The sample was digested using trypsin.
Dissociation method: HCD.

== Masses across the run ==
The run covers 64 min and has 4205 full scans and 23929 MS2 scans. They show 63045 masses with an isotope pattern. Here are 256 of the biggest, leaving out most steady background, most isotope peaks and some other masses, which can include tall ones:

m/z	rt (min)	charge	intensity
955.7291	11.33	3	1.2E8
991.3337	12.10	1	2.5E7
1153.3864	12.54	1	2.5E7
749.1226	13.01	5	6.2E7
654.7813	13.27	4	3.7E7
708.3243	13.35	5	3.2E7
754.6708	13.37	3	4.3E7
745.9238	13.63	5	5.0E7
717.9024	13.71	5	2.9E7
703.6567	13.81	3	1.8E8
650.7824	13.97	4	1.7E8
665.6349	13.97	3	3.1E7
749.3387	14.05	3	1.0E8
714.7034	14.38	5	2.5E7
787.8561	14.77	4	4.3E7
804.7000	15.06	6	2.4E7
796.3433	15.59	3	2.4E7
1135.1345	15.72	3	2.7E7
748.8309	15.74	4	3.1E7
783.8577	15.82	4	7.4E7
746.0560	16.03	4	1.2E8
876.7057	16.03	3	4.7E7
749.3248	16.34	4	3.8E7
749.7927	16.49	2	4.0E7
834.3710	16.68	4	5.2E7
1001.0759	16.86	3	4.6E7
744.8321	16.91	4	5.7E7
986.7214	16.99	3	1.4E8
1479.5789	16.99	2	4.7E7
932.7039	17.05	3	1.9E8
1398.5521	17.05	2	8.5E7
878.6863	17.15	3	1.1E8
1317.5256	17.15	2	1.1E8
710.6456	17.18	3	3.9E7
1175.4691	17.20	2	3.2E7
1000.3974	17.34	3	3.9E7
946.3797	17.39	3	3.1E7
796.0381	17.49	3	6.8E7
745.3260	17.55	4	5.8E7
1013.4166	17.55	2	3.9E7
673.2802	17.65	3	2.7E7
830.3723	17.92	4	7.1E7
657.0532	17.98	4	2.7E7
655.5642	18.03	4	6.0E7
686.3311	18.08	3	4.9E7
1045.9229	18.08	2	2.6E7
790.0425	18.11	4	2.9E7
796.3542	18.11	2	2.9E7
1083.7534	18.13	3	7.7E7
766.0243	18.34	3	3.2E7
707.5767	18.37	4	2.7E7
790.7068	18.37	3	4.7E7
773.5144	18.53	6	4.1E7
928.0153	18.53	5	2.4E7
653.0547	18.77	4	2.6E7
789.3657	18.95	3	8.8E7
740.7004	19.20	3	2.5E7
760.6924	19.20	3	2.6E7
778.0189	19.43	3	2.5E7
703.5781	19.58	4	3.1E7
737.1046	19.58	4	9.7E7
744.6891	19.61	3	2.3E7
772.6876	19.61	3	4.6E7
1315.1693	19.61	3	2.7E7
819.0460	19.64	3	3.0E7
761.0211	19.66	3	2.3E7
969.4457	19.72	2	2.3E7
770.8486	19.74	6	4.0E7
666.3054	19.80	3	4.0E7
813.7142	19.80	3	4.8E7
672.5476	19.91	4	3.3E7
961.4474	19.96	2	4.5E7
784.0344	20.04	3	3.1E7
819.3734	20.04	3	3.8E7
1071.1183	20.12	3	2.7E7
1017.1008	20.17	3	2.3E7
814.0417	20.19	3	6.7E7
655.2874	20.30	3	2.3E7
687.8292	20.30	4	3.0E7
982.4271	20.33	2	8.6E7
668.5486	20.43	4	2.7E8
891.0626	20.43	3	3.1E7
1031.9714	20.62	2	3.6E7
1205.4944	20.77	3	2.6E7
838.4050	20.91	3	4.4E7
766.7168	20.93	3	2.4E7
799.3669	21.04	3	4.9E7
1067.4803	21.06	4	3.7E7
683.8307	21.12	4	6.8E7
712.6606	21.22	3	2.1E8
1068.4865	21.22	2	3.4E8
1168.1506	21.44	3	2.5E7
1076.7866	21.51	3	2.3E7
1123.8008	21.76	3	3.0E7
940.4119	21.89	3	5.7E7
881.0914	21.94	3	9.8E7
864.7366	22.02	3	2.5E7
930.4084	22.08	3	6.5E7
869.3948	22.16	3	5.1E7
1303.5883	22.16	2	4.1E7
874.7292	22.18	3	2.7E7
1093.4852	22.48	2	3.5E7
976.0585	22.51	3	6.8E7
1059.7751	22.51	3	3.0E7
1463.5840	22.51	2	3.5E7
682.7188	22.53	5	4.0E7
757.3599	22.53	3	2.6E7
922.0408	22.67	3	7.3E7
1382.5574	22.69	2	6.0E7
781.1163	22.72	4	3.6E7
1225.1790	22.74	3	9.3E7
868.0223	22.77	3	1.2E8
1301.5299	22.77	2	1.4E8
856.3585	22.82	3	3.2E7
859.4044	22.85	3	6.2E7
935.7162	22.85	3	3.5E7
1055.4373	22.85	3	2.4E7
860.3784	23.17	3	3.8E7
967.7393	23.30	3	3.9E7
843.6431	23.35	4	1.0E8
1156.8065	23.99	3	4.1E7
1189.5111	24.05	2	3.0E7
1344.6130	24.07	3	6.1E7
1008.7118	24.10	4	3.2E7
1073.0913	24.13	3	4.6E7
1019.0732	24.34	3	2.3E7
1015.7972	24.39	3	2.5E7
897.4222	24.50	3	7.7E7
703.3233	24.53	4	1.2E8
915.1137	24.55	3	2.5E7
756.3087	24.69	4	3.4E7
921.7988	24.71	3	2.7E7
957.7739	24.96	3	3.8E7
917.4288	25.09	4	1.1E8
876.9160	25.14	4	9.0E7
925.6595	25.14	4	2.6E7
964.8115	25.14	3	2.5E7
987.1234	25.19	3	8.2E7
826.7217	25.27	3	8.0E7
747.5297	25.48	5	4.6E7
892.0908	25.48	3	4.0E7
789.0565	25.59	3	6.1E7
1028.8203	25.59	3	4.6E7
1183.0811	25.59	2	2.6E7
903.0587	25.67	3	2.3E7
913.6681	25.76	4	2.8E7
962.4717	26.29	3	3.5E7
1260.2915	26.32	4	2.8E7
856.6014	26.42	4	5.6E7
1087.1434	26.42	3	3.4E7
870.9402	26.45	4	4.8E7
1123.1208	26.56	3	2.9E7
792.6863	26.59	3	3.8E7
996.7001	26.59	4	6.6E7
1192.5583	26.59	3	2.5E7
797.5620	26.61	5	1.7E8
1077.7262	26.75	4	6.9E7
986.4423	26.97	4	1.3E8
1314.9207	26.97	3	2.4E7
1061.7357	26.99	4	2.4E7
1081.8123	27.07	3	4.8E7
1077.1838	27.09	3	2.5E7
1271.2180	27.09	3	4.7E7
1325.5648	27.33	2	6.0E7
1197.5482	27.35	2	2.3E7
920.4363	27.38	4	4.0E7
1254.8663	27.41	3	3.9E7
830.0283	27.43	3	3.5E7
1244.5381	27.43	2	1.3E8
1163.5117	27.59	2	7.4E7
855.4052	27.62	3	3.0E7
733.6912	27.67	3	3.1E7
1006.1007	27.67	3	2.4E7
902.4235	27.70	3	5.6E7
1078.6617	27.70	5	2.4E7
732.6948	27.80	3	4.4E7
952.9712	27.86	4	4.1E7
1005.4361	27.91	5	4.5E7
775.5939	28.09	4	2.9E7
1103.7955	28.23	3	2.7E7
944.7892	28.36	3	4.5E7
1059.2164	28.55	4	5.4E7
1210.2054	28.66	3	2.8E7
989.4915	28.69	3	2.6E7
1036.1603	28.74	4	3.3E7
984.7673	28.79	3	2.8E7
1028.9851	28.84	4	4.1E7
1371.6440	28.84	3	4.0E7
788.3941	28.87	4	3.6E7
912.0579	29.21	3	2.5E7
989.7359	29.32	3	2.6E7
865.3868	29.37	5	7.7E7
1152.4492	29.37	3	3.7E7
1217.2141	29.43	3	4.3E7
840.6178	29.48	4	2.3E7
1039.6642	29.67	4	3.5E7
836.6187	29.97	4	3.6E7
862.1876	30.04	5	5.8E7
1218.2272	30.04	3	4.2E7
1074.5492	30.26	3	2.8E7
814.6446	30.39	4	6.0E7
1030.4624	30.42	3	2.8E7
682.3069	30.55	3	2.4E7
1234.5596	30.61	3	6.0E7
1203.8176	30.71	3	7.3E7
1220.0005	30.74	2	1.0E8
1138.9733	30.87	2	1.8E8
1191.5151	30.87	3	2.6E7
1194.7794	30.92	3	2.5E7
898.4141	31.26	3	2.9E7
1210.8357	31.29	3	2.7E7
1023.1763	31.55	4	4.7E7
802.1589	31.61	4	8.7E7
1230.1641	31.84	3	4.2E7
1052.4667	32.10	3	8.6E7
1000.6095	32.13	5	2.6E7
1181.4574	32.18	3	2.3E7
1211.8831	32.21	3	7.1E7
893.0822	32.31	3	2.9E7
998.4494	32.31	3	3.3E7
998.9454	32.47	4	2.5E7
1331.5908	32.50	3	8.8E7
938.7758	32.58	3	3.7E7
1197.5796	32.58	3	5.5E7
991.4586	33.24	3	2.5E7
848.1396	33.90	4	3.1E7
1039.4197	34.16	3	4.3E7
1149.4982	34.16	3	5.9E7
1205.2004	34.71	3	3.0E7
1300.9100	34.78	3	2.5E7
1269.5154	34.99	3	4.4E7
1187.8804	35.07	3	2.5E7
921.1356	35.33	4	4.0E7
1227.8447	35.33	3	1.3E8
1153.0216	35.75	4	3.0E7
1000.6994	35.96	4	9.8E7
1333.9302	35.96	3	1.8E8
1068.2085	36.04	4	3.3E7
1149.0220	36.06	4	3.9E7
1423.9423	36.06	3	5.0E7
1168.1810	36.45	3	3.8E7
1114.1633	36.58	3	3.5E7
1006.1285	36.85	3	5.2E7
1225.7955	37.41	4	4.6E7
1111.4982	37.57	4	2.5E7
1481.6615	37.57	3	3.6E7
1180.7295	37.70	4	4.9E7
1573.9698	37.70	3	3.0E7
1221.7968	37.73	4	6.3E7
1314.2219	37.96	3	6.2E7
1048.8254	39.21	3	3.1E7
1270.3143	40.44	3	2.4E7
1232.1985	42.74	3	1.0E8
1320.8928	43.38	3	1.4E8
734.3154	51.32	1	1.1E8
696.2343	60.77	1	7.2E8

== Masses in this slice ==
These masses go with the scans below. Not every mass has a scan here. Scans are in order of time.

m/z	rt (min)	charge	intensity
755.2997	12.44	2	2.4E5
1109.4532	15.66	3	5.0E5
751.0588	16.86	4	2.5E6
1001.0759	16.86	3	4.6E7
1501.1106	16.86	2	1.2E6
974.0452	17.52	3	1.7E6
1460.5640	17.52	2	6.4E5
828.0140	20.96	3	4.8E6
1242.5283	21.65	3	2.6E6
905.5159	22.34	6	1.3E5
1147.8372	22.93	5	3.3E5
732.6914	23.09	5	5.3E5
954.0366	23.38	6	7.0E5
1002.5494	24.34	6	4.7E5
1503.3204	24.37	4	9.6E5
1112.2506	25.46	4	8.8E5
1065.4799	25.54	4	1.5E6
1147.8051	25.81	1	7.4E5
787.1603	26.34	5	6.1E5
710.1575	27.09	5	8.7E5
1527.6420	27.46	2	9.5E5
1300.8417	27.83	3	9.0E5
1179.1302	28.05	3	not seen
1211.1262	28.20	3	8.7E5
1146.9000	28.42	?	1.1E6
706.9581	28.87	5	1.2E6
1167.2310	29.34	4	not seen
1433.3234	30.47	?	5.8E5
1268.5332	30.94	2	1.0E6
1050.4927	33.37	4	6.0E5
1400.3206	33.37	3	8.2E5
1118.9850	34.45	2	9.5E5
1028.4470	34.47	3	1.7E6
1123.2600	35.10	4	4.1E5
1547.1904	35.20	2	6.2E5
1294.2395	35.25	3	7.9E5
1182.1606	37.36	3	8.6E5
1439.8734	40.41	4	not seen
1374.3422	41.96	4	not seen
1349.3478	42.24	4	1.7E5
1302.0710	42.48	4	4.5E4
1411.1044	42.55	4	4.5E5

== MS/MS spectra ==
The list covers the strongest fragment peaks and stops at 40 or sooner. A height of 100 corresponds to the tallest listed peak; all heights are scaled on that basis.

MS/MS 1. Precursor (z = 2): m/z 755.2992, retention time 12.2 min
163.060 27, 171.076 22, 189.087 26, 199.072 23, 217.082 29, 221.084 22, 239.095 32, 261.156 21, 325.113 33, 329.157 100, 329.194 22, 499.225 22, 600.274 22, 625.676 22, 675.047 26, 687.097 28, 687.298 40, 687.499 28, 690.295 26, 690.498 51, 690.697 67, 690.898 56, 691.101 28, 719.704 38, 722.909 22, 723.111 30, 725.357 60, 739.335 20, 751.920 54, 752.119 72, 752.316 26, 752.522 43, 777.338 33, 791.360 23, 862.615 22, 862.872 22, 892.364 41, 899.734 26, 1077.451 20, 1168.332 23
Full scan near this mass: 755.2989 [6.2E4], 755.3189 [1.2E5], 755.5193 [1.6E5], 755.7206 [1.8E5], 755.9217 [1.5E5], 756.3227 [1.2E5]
Leading candidate: DTSENADGQSDENK, 90%
Peak annotations: 189.087 a2, 199.072 b2-H2O, 217.082 b2, 261.156 y2, 777.338 y7, 892.364 y8, 1077.451 y10

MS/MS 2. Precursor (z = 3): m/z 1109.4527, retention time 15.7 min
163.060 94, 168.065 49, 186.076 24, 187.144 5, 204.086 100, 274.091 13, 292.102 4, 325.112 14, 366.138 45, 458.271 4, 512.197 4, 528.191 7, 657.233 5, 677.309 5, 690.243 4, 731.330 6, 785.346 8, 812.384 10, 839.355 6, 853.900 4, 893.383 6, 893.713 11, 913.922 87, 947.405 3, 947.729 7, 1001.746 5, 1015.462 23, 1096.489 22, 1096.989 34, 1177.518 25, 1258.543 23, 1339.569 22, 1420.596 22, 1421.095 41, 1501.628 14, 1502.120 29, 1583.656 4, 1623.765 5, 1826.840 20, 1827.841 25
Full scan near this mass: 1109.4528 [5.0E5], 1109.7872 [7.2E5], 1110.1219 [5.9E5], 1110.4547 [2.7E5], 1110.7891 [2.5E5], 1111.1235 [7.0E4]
Leading candidate: unassigned

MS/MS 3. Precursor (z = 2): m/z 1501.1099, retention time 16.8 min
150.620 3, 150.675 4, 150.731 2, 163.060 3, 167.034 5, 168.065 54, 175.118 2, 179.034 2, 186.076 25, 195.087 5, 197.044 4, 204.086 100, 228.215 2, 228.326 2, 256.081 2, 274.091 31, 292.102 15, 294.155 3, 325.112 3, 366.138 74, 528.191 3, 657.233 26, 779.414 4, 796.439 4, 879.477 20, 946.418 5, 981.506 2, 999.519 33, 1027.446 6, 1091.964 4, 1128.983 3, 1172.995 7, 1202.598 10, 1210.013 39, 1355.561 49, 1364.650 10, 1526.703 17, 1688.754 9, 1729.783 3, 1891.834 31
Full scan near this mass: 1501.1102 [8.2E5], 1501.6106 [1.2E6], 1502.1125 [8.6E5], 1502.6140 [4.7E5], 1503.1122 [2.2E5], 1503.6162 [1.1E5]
Leading candidate: GHVN[Glycan:HexNAc4Hex5NeuAc2]ITR, 90%
Peak annotations: 168.065 HexNAc-2H2O oxonium, 175.118 y1, 186.076 HexNAc-H2O oxonium, 195.087 b2, 204.086 HexNAc oxonium, 274.091 NeuAc-H2O oxonium, 292.102 NeuAc oxonium, 294.155 b3, 366.138 HexHexNAc oxonium, 528.191 Hex2HexNAc oxonium, 657.233 HexHexNAcNeuAc oxonium, 796.439 Y0, 999.519 Y1, 1202.598 Y2, 1364.650 Y3, 1526.703 Y4, 1688.754 Y5

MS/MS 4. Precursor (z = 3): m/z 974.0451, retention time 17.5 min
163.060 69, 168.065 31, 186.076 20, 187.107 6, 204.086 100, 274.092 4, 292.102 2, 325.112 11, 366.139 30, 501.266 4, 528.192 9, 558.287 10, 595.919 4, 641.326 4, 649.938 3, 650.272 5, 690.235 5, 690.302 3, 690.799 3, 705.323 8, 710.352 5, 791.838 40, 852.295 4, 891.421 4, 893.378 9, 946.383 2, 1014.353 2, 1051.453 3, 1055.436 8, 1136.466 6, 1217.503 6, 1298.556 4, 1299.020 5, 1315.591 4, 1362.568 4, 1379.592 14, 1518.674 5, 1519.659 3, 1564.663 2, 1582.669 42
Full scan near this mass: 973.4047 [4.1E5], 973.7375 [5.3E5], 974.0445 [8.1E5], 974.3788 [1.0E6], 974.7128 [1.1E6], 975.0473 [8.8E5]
Leading candidate: DVNC[Carbamidomethyl]SVM[Oxidation]GPQEK, glycosylated (about 1541 Da of glycan, composition uncertain), 90%
Peak annotations: 168.065 HexNAc-2H2O oxonium, 186.076 HexNAc-H2O oxonium, 187.107 a2, 204.086 HexNAc oxonium, 366.139 HexHexNAc oxonium, 501.266 y4, 528.192 Hex2HexNAc oxonium, 558.287 y5, 595.919 Y2+++, 641.326 y6-CH4SO, 649.938 Y3+++, 650.272 Y3+++ M+1, 690.302 Y0++, 690.799 Y0++ M+1, 705.323 y6, 791.838 Y1++, 891.421 y8, 893.378 Y2++, 1051.453 y9, 1055.436 Y4++, 1136.466 Y5++, 1379.592 Y0, 1582.669 Y1

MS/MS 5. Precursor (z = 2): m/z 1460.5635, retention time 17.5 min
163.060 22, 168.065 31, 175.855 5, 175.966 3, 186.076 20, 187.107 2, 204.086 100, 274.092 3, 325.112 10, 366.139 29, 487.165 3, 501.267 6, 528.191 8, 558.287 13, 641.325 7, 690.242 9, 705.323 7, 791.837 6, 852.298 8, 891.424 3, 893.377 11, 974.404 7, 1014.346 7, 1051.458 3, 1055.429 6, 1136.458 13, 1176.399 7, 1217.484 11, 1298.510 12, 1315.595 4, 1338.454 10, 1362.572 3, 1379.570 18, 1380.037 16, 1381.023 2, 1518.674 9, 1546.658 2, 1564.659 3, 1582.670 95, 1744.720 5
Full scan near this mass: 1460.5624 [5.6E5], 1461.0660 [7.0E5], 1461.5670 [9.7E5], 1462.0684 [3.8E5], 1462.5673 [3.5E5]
Leading candidate: DVNC[Carbamidomethyl]SVM[Oxidation]GPQEK carrying about 1541 Da of N-glycan of unsettled composition, 90%
Peak annotations: 168.065 HexNAc-2H2O oxonium, 186.076 HexNAc-H2O oxonium, 187.107 a2, 204.086 HexNAc oxonium, 366.139 HexHexNAc oxonium, 501.267 y4, 528.191 Hex2HexNAc oxonium, 558.287 y5, 641.325 y6-CH4SO, 705.323 y6, 791.837 Y1++, 891.424 y8, 893.377 Y2++, 974.404 Y3++, 1051.458 y9, 1055.429 Y4++, 1136.458 Y5++, 1582.670 Y1

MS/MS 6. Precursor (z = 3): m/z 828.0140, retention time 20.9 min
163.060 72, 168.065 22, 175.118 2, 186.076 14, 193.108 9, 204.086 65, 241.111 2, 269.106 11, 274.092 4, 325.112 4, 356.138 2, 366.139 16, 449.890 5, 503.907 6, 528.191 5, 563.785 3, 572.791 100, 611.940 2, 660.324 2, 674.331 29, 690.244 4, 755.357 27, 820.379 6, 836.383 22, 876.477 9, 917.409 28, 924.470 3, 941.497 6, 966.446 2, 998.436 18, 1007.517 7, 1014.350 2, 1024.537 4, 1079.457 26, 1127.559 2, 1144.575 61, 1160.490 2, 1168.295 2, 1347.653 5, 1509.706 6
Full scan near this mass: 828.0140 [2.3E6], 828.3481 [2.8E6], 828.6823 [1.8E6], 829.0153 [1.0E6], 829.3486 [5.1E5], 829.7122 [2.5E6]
Leading candidate: HMSLALNR with an N-glycan of about 1541 Da, composition not settled, 90%
Peak annotations: 168.065 HexNAc-2H2O oxonium, 175.118 y1, 186.076 HexNAc-H2O oxonium, 204.086 HexNAc oxonium, 241.111 a2, 269.106 b2, 356.138 b3, 366.139 HexHexNAc oxonium, 449.890 Y2+++, 503.907 Y3+++, 528.191 Hex2HexNAc oxonium, 572.791 Y1++, 611.940 Y5+++, 674.331 Y2++, 755.357 Y3++, 836.383 Y4++, 917.409 Y5++, 941.497 Y0, 1144.575 Y1, 1347.653 Y2, 1509.706 Y3

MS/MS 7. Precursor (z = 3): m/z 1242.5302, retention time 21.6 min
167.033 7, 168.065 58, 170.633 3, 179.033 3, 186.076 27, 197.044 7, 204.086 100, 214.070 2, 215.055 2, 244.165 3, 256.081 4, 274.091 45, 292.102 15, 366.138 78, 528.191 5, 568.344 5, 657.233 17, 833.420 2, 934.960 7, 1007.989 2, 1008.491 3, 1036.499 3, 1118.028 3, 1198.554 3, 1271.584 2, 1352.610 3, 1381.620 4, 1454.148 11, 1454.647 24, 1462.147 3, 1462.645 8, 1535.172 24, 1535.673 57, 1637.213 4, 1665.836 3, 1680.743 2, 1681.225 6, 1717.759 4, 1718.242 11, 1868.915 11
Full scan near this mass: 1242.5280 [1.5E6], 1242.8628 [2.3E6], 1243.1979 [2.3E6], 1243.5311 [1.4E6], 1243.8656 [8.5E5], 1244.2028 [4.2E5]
Leading candidate: unidentified

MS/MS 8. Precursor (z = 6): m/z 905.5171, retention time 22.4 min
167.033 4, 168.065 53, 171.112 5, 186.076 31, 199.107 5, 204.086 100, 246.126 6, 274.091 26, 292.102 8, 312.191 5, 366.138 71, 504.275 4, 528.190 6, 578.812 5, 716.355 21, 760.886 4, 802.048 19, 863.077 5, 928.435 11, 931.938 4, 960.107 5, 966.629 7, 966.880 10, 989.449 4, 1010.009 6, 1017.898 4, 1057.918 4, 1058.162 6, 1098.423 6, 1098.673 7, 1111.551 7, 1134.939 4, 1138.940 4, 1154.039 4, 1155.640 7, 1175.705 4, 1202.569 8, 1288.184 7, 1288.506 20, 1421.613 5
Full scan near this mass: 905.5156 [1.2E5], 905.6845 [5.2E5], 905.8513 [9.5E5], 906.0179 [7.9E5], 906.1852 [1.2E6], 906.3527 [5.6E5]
Leading candidate: none found

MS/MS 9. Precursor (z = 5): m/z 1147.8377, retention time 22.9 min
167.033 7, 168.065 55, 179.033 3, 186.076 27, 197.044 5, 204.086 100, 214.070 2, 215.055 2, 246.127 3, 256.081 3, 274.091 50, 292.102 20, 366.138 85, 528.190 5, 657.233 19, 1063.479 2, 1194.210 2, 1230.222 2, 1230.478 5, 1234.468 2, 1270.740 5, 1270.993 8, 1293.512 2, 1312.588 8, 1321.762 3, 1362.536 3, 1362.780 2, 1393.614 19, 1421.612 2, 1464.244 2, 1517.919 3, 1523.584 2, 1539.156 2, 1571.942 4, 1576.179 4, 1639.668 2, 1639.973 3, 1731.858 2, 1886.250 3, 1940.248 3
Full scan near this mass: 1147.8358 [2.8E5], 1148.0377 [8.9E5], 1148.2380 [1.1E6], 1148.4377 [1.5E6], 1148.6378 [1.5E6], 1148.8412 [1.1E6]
Leading candidate: no peptide assigned

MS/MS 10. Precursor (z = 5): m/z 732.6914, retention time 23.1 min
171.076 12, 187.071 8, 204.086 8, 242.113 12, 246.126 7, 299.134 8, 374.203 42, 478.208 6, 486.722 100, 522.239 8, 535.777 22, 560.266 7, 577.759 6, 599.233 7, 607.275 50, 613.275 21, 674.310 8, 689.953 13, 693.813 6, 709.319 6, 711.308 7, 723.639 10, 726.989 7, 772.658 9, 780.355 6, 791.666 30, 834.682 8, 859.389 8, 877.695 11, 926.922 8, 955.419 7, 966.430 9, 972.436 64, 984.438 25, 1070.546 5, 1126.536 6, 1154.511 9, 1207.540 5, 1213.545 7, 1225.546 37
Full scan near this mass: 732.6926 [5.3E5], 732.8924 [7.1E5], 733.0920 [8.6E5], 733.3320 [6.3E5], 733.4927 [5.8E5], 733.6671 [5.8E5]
Leading candidate: C[Carbamidomethyl]INGTC[Carbamidomethyl]YC[Carbamidomethyl]EEGFTGEDC[Carbamidomethyl]GKPTC[Carbamidomethyl]PHAC[Carbamidomethyl]HTQGR, 90%
Peak annotations: 246.126 a2, 689.953 y18+++, 711.308 y12++, 723.639 y19+++, 772.658 y20+++, 791.666 y21+++, 834.682 y22+++, 877.695 y23+++, 966.430 y8

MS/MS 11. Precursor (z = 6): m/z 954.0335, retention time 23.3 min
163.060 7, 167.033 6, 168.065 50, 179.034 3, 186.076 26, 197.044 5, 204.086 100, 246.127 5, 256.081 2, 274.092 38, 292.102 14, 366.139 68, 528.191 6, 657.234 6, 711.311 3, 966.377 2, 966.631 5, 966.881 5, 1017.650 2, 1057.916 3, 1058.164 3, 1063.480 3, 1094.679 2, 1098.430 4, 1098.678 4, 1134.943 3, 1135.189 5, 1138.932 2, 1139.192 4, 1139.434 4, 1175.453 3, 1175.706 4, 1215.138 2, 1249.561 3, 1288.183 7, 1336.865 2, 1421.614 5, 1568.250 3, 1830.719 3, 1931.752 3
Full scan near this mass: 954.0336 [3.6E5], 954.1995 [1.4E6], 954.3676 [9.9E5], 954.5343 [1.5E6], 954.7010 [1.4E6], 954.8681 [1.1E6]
Leading candidate: none found

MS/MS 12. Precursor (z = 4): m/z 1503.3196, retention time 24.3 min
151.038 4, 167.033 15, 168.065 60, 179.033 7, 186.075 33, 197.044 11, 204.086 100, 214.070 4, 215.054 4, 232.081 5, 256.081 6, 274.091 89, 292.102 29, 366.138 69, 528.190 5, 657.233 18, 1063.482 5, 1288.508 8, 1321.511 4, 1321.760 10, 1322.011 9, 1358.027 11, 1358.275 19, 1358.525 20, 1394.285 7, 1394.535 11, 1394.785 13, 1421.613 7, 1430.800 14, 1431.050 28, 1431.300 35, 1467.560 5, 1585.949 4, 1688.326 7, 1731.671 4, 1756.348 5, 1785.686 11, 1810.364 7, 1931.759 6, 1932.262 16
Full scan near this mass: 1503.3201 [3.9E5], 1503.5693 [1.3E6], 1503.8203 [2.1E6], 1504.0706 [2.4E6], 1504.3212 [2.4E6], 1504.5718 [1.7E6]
Leading candidate: none found

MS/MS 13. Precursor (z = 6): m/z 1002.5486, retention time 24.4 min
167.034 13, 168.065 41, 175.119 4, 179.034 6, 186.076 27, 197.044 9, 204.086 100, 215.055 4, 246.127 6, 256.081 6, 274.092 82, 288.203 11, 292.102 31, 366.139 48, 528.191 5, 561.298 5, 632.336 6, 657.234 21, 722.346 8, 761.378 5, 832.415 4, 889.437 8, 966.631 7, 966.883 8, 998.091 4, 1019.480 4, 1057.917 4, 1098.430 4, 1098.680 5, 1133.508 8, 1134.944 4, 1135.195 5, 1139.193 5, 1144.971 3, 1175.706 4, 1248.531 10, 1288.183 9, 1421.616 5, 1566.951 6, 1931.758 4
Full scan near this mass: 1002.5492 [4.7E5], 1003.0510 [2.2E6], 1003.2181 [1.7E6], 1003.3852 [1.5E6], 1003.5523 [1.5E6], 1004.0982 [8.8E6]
Leading candidate: no peptide assigned

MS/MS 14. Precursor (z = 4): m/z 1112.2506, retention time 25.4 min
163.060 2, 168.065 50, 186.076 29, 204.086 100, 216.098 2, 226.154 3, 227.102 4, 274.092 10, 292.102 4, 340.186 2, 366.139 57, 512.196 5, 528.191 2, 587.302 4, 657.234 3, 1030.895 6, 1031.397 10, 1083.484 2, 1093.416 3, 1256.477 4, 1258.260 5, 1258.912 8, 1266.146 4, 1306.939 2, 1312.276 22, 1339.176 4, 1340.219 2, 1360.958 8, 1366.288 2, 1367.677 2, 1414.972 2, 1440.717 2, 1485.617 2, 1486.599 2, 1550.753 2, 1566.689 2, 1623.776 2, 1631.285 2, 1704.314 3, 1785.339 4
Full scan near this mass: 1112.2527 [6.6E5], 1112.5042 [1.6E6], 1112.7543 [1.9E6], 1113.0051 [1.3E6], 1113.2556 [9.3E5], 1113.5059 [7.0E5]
Leading candidate: not identified

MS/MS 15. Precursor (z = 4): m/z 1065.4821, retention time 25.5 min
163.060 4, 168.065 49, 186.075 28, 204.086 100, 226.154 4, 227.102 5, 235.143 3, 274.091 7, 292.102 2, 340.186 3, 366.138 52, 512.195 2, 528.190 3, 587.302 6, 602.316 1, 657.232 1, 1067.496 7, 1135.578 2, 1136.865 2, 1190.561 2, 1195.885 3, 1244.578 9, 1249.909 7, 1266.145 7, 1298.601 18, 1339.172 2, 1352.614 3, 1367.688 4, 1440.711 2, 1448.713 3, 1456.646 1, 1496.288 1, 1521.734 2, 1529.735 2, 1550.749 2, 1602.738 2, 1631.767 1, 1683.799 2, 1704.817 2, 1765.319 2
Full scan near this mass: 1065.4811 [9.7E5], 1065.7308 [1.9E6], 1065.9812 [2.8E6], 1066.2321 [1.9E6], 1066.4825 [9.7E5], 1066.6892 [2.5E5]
Leading candidate: no confident match

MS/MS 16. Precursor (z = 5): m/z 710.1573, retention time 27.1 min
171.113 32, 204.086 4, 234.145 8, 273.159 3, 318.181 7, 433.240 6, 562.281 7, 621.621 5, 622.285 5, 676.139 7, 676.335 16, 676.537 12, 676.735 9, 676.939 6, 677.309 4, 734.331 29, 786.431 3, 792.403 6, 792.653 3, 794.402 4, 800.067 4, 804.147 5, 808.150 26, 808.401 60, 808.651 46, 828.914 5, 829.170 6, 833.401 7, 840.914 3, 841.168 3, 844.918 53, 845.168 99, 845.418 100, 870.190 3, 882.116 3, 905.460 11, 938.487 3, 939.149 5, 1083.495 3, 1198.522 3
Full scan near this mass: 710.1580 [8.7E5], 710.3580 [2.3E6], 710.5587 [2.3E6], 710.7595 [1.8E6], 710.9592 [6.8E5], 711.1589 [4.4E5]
Leading candidate: AVFPSIVGRPRHQGVM[Oxidation]VGMGQKDSYVGDEAQSK, 60%; alternatively AVFPSIVGRPRHQGVMVGM[Oxidation]GQKDSYVGDEAQSK, 30%
Too few site-determining ions to place the modification firmly.
Peak annotations, assuming the first: 171.113 b2, 234.145 y2, 318.181 b3, 433.240 y4, 562.281 y5, 676.139 y31^5, 676.335 y31^5 M+1, 676.537 y31^5 M+2, 676.735 y31^5 M+3, 677.309 y6, 734.331 y7, 833.401 y8, 905.460 b25+++, 938.487 b26+++, 1083.495 y10, 1198.522 y11

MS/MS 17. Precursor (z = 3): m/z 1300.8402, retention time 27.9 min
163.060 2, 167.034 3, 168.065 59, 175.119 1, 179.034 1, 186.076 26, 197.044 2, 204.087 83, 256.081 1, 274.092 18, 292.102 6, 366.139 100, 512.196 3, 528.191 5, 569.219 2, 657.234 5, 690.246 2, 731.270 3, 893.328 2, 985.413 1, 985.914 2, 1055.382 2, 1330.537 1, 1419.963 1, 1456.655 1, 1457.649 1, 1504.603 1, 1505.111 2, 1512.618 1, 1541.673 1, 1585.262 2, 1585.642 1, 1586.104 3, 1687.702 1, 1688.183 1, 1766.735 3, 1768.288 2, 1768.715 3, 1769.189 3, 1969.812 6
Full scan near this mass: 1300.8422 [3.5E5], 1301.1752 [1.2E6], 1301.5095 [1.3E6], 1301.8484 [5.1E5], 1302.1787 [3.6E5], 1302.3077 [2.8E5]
Leading candidate: unknown

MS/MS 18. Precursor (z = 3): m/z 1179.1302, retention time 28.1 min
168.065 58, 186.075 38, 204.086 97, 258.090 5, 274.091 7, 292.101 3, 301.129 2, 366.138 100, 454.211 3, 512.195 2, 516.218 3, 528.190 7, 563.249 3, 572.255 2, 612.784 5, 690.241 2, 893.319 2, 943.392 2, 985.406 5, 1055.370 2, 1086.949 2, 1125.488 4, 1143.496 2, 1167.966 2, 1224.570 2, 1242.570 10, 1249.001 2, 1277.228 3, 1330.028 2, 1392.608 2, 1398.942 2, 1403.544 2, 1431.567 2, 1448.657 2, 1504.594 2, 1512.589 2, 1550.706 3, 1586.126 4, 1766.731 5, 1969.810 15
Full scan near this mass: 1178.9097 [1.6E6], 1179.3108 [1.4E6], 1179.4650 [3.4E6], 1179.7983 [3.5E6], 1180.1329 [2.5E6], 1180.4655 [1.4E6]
Leading candidate: unknown

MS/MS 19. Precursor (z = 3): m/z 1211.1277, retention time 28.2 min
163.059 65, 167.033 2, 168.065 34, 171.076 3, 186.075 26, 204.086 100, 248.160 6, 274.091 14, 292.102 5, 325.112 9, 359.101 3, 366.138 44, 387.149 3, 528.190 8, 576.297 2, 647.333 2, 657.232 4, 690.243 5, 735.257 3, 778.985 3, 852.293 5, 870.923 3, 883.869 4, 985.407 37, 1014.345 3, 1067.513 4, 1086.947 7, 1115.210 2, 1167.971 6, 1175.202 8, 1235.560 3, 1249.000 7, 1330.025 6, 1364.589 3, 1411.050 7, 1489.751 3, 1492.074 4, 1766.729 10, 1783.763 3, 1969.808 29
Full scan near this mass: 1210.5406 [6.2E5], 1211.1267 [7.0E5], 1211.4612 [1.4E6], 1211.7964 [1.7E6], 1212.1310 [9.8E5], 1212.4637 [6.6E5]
Leading candidate: unassigned

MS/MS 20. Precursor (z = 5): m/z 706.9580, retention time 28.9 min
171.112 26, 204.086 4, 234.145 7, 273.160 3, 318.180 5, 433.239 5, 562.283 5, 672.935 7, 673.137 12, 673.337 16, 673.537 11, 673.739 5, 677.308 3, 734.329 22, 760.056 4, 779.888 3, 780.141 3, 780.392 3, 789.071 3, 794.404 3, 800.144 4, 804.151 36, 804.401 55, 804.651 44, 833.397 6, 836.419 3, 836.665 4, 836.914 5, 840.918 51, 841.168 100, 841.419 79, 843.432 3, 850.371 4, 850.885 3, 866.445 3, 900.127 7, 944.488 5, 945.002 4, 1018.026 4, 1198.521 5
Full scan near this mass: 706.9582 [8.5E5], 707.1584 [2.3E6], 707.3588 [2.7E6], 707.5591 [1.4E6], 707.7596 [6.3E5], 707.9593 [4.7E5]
Leading candidate: AVFPSIVGRPRHQGVMVGMGQKDSYVGDEAQSK, 90%
Peak annotations: 171.112 b2, 234.145 y2, 318.180 b3, 433.239 y4, 562.283 y5, 672.935 y31^5, 673.137 y31^5 M+1, 673.337 y31^5 M+2, 673.537 y31^5 M+3, 677.308 y6, 734.329 y7, 833.397 y8, 900.127 b25+++, 1198.521 y11

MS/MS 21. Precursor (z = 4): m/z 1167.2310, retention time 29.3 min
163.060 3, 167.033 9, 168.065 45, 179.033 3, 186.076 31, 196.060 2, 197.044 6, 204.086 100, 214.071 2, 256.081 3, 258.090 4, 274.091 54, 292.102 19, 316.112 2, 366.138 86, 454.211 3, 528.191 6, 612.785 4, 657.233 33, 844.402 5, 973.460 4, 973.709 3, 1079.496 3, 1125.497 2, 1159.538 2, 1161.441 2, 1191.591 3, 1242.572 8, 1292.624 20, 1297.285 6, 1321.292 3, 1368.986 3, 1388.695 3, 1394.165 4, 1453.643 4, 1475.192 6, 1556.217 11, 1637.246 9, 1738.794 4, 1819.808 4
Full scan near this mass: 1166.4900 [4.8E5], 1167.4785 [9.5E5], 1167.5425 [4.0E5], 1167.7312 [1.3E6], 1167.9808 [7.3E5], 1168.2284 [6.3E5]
Leading candidate: no confident match

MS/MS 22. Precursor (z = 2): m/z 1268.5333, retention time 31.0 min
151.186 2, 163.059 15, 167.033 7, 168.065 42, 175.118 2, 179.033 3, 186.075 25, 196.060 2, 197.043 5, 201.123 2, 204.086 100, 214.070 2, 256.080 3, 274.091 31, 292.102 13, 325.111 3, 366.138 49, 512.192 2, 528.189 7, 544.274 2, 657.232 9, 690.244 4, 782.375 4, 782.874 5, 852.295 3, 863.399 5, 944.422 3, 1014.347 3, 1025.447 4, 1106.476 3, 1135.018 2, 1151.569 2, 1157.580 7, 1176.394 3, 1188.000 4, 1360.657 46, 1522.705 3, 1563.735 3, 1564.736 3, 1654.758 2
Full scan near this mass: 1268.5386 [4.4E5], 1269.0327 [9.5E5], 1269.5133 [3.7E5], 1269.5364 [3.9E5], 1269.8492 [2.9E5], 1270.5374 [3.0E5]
Leading candidate: unassigned

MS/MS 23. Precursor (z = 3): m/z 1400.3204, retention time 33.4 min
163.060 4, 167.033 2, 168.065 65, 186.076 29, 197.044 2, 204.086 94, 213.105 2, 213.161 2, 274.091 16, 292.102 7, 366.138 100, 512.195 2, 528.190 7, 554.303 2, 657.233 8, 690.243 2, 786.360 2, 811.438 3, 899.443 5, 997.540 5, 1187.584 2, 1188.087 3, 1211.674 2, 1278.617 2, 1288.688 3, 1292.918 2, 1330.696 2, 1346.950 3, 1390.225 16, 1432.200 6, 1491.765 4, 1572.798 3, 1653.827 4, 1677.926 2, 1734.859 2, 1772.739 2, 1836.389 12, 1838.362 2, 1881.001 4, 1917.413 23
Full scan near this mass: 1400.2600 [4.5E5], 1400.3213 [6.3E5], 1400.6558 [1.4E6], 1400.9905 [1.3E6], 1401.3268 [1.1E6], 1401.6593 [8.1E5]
Leading candidate: GVVTDEQGIPIANATISVSGINHGVK, glycosylated (about 1623 Da of glycan, composition uncertain), 90%
Peak annotations: 168.065 HexNAc-2H2O oxonium, 186.076 HexNAc-H2O oxonium, 204.086 HexNAc oxonium, 366.138 HexHexNAc oxonium, 528.190 Hex2HexNAc oxonium, 554.303 y5, 786.360 b8, 811.438 y8, 899.443 b9, 997.540 y10, 1211.674 y12, 1288.688 Y0++, 1390.225 Y1++, 1491.765 Y2++, 1572.798 Y3++, 1653.827 Y4++, 1677.926 y17

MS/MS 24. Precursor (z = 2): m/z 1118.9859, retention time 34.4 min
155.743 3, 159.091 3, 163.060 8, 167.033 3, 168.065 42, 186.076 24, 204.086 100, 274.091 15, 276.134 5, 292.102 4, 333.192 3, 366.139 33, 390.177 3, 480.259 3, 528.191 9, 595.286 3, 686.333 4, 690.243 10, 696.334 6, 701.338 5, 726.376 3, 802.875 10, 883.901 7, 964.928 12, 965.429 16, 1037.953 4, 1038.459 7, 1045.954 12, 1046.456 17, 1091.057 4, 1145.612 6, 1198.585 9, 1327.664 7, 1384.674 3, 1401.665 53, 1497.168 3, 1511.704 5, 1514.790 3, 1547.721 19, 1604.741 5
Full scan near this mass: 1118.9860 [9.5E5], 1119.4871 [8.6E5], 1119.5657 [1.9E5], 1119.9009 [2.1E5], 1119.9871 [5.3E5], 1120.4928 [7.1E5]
Leading candidate: FQNITDFWK plus an N-glycan near 1038 Da; its composition is open, 90%
Peak annotations: 159.091 Imm-W, 168.065 HexNAc-2H2O oxonium, 186.076 HexNAc-H2O oxonium, 204.086 HexNAc oxonium, 276.134 b2, 333.192 y2, 366.139 HexHexNAc oxonium, 390.177 b3, 480.259 y3, 528.191 Hex2HexNAc oxonium, 595.286 y4, 696.334 y5, 802.875 Y2++, 883.901 Y3++, 964.928 Y4++, 965.429 Y4++ M+1, 1045.954 Y5++, 1046.456 Y5++ M+1, 1198.585 Y0, 1401.665 Y1, 1547.721 Y1+Fuc, 1604.741 Y2

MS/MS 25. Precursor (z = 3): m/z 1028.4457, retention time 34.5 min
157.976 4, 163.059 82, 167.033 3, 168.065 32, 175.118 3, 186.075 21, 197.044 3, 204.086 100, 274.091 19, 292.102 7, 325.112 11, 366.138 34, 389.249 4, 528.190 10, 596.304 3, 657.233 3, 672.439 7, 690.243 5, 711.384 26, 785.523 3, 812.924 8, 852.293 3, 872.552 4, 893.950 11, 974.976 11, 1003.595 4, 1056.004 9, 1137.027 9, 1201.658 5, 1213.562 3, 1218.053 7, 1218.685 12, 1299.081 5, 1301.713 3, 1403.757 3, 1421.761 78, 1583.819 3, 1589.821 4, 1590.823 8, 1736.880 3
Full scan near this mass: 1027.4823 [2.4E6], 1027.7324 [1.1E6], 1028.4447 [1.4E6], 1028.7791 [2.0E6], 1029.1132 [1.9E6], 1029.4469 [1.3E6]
Leading candidate: TNMSLGLILTR plus an N-glycan near 1865 Da; its composition is open, 90%
Peak annotations: 168.065 HexNAc-2H2O oxonium, 175.118 y1, 186.075 HexNAc-H2O oxonium, 204.086 HexNAc oxonium, 366.138 HexHexNAc oxonium, 389.249 y3, 528.190 Hex2HexNAc oxonium, 596.304 Y3+++, 672.439 y6, 711.384 Y1++, 785.523 y7, 812.924 Y2++, 872.552 y8, 893.950 Y3++, 974.976 Y4++, 1003.595 y9, 1056.004 Y5++, 1218.685 Y0, 1421.761 Y1

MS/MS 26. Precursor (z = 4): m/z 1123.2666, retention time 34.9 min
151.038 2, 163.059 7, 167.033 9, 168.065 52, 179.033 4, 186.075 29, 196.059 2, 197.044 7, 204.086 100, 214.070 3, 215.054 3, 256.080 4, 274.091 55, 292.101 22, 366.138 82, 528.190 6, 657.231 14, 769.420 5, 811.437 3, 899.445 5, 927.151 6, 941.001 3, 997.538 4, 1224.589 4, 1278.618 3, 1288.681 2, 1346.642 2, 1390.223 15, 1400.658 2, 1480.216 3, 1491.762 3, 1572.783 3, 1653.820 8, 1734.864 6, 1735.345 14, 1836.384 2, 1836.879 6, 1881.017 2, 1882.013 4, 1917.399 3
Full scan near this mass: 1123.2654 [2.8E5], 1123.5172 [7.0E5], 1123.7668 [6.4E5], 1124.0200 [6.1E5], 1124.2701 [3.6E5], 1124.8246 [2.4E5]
Leading candidate: no confident match

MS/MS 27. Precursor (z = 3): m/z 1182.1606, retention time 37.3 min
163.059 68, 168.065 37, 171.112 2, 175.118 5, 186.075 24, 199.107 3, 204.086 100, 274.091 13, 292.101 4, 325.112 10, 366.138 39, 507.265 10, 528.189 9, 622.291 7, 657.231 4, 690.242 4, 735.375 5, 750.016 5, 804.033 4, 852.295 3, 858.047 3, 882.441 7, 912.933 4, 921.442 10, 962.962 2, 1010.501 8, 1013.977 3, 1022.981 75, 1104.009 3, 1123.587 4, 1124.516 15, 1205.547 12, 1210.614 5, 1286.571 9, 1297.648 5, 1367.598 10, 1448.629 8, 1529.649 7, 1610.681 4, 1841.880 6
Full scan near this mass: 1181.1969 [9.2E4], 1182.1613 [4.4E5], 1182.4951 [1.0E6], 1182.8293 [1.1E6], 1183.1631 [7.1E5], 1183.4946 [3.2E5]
Leading candidate: TPMTNSSIQFLDNAFR plus an N-glycan near 1703 Da; its composition is open, 90%
Peak annotations: 168.065 HexNAc-2H2O oxonium, 171.112 a2, 175.118 y1, 186.075 HexNAc-H2O oxonium, 199.107 b2, 204.086 HexNAc oxonium, 366.138 HexHexNAc oxonium, 507.265 y4, 528.189 Hex2HexNAc oxonium, 622.291 y5, 735.375 y6, 750.016 Y2+++, 804.033 Y3+++, 858.047 Y4+++, 882.441 y7, 921.442 Y0++, 1010.501 y8, 1022.981 Y1++, 1123.587 y9, 1124.516 Y2++, 1205.547 Y3++, 1210.614 y10, 1286.571 Y4++, 1297.648 y11, 1367.598 Y5++, 1841.880 Y0

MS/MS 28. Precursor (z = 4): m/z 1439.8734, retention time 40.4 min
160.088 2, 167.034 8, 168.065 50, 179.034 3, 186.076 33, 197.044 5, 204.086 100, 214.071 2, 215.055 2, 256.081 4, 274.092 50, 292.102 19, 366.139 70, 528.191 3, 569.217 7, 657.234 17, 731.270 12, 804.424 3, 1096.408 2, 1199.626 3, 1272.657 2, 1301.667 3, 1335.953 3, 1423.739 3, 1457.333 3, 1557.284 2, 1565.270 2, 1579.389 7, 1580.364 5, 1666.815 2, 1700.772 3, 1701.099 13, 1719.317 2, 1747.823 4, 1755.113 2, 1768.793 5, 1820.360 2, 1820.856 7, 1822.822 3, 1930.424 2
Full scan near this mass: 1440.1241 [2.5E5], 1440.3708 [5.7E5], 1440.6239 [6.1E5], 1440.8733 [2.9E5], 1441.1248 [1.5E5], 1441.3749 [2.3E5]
Leading candidate: no confident match

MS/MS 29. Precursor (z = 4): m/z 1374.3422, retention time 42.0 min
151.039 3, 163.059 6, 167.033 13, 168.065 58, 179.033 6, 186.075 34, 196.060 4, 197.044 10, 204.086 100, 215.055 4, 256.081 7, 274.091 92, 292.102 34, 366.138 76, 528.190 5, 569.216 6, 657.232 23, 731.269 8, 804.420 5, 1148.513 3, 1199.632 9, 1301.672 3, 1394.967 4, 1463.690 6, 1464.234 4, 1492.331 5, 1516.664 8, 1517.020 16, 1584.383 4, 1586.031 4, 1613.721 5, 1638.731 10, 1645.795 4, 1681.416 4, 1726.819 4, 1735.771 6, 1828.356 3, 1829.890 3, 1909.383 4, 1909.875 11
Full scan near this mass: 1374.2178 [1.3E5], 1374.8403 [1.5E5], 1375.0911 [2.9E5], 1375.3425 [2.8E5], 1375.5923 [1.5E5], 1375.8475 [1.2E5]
Leading candidate: unknown

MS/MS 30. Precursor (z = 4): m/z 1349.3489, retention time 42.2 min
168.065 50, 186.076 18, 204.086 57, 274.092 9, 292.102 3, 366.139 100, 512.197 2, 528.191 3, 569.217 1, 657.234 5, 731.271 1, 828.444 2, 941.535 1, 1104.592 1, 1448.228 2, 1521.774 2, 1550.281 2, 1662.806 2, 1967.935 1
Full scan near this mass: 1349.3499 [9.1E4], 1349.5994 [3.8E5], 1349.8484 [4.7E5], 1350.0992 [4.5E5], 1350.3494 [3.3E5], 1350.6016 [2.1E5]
Leading candidate: not identified

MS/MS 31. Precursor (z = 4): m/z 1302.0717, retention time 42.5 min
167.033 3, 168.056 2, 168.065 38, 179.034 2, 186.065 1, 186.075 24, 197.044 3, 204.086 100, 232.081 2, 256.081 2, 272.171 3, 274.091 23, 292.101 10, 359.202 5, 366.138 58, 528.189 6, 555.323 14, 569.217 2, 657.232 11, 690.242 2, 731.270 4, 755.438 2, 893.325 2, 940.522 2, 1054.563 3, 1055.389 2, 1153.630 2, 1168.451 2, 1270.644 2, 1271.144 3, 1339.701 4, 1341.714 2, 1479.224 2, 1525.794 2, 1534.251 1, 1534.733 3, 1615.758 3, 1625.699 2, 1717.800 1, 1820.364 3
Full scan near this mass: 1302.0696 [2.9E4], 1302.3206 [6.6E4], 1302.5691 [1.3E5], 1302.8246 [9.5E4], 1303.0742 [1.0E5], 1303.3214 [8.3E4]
Leading candidate: no confident match

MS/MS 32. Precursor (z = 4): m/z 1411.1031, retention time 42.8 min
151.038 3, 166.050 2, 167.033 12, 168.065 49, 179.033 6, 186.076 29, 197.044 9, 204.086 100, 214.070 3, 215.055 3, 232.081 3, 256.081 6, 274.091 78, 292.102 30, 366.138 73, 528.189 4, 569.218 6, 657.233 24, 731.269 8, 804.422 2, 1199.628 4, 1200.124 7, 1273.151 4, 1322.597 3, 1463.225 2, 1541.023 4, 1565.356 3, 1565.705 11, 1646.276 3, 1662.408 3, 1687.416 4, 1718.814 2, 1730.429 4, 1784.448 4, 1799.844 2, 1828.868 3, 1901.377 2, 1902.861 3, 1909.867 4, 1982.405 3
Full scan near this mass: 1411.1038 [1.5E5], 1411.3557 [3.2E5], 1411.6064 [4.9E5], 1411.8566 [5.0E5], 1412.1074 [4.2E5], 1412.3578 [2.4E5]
Leading candidate: no confident match

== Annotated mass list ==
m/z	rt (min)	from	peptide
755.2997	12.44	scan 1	DTSENADGQSDENK
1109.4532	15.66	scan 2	unlabelled
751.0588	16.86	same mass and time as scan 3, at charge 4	GHVN[Glycan:HexNAc4Hex5NeuAc2]ITR
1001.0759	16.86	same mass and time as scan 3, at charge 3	GHVN[Glycan:HexNAc4Hex5NeuAc2]ITR
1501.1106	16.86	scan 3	GHVN[Glycan:HexNAc4Hex5NeuAc2]ITR
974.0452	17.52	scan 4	DVNC[Carbamidomethyl]SVM[Oxidation]GPQEK carrying about 1541 Da of N-glycan of unsettled composition
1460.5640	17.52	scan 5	DVNC[Carbamidomethyl]SVM[Oxidation]GPQEK carrying about 1541 Da of N-glycan of unsettled composition
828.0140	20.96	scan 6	HMSLALNR with an N-glycan of about 1541 Da, composition not settled
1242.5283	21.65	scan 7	unlabelled
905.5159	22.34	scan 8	unlabelled
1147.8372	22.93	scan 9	unlabelled
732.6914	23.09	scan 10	C[Carbamidomethyl]INGTC[Carbamidomethyl]YC[Carbamidomethyl]EEGFTGEDC[Carbamidomethyl]GKPTC[Carbamidomethyl]PHAC[Carbamidomethyl]HTQGR
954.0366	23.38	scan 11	unlabelled
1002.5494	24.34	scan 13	unlabelled
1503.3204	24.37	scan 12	unlabelled
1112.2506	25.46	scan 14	unlabelled
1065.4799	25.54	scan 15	unlabelled
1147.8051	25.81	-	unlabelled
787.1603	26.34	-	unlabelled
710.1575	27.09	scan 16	AVFPSIVGRPRHQGVM[Oxidation]VGMGQKDSYVGDEAQSK (site uncertain)
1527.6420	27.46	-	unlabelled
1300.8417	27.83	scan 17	unlabelled
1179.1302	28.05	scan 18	unlabelled
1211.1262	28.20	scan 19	unlabelled
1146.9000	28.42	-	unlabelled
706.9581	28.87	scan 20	AVFPSIVGRPRHQGVMVGMGQKDSYVGDEAQSK
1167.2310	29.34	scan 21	unlabelled
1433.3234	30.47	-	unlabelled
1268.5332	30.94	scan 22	unlabelled
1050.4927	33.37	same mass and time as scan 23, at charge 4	GVVTDEQGIPIANATISVSGINHGVK carrying about 1623 Da of N-glycan of unsettled composition
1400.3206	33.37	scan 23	GVVTDEQGIPIANATISVSGINHGVK, glycosylated (about 1623 Da of glycan, composition uncertain)
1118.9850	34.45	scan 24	FQNITDFWK plus an N-glycan near 1038 Da; its composition is open
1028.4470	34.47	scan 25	TNMSLGLILTR with an N-glycan of about 1865 Da, composition not settled
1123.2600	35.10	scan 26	unlabelled
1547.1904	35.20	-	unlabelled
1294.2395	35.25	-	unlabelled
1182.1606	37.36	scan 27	TPMTNSSIQFLDNAFR with an N-glycan of about 1703 Da, composition not settled
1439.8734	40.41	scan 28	unlabelled
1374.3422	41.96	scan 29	unlabelled
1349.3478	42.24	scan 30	unlabelled
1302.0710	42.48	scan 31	unlabelled
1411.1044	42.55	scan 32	unlabelled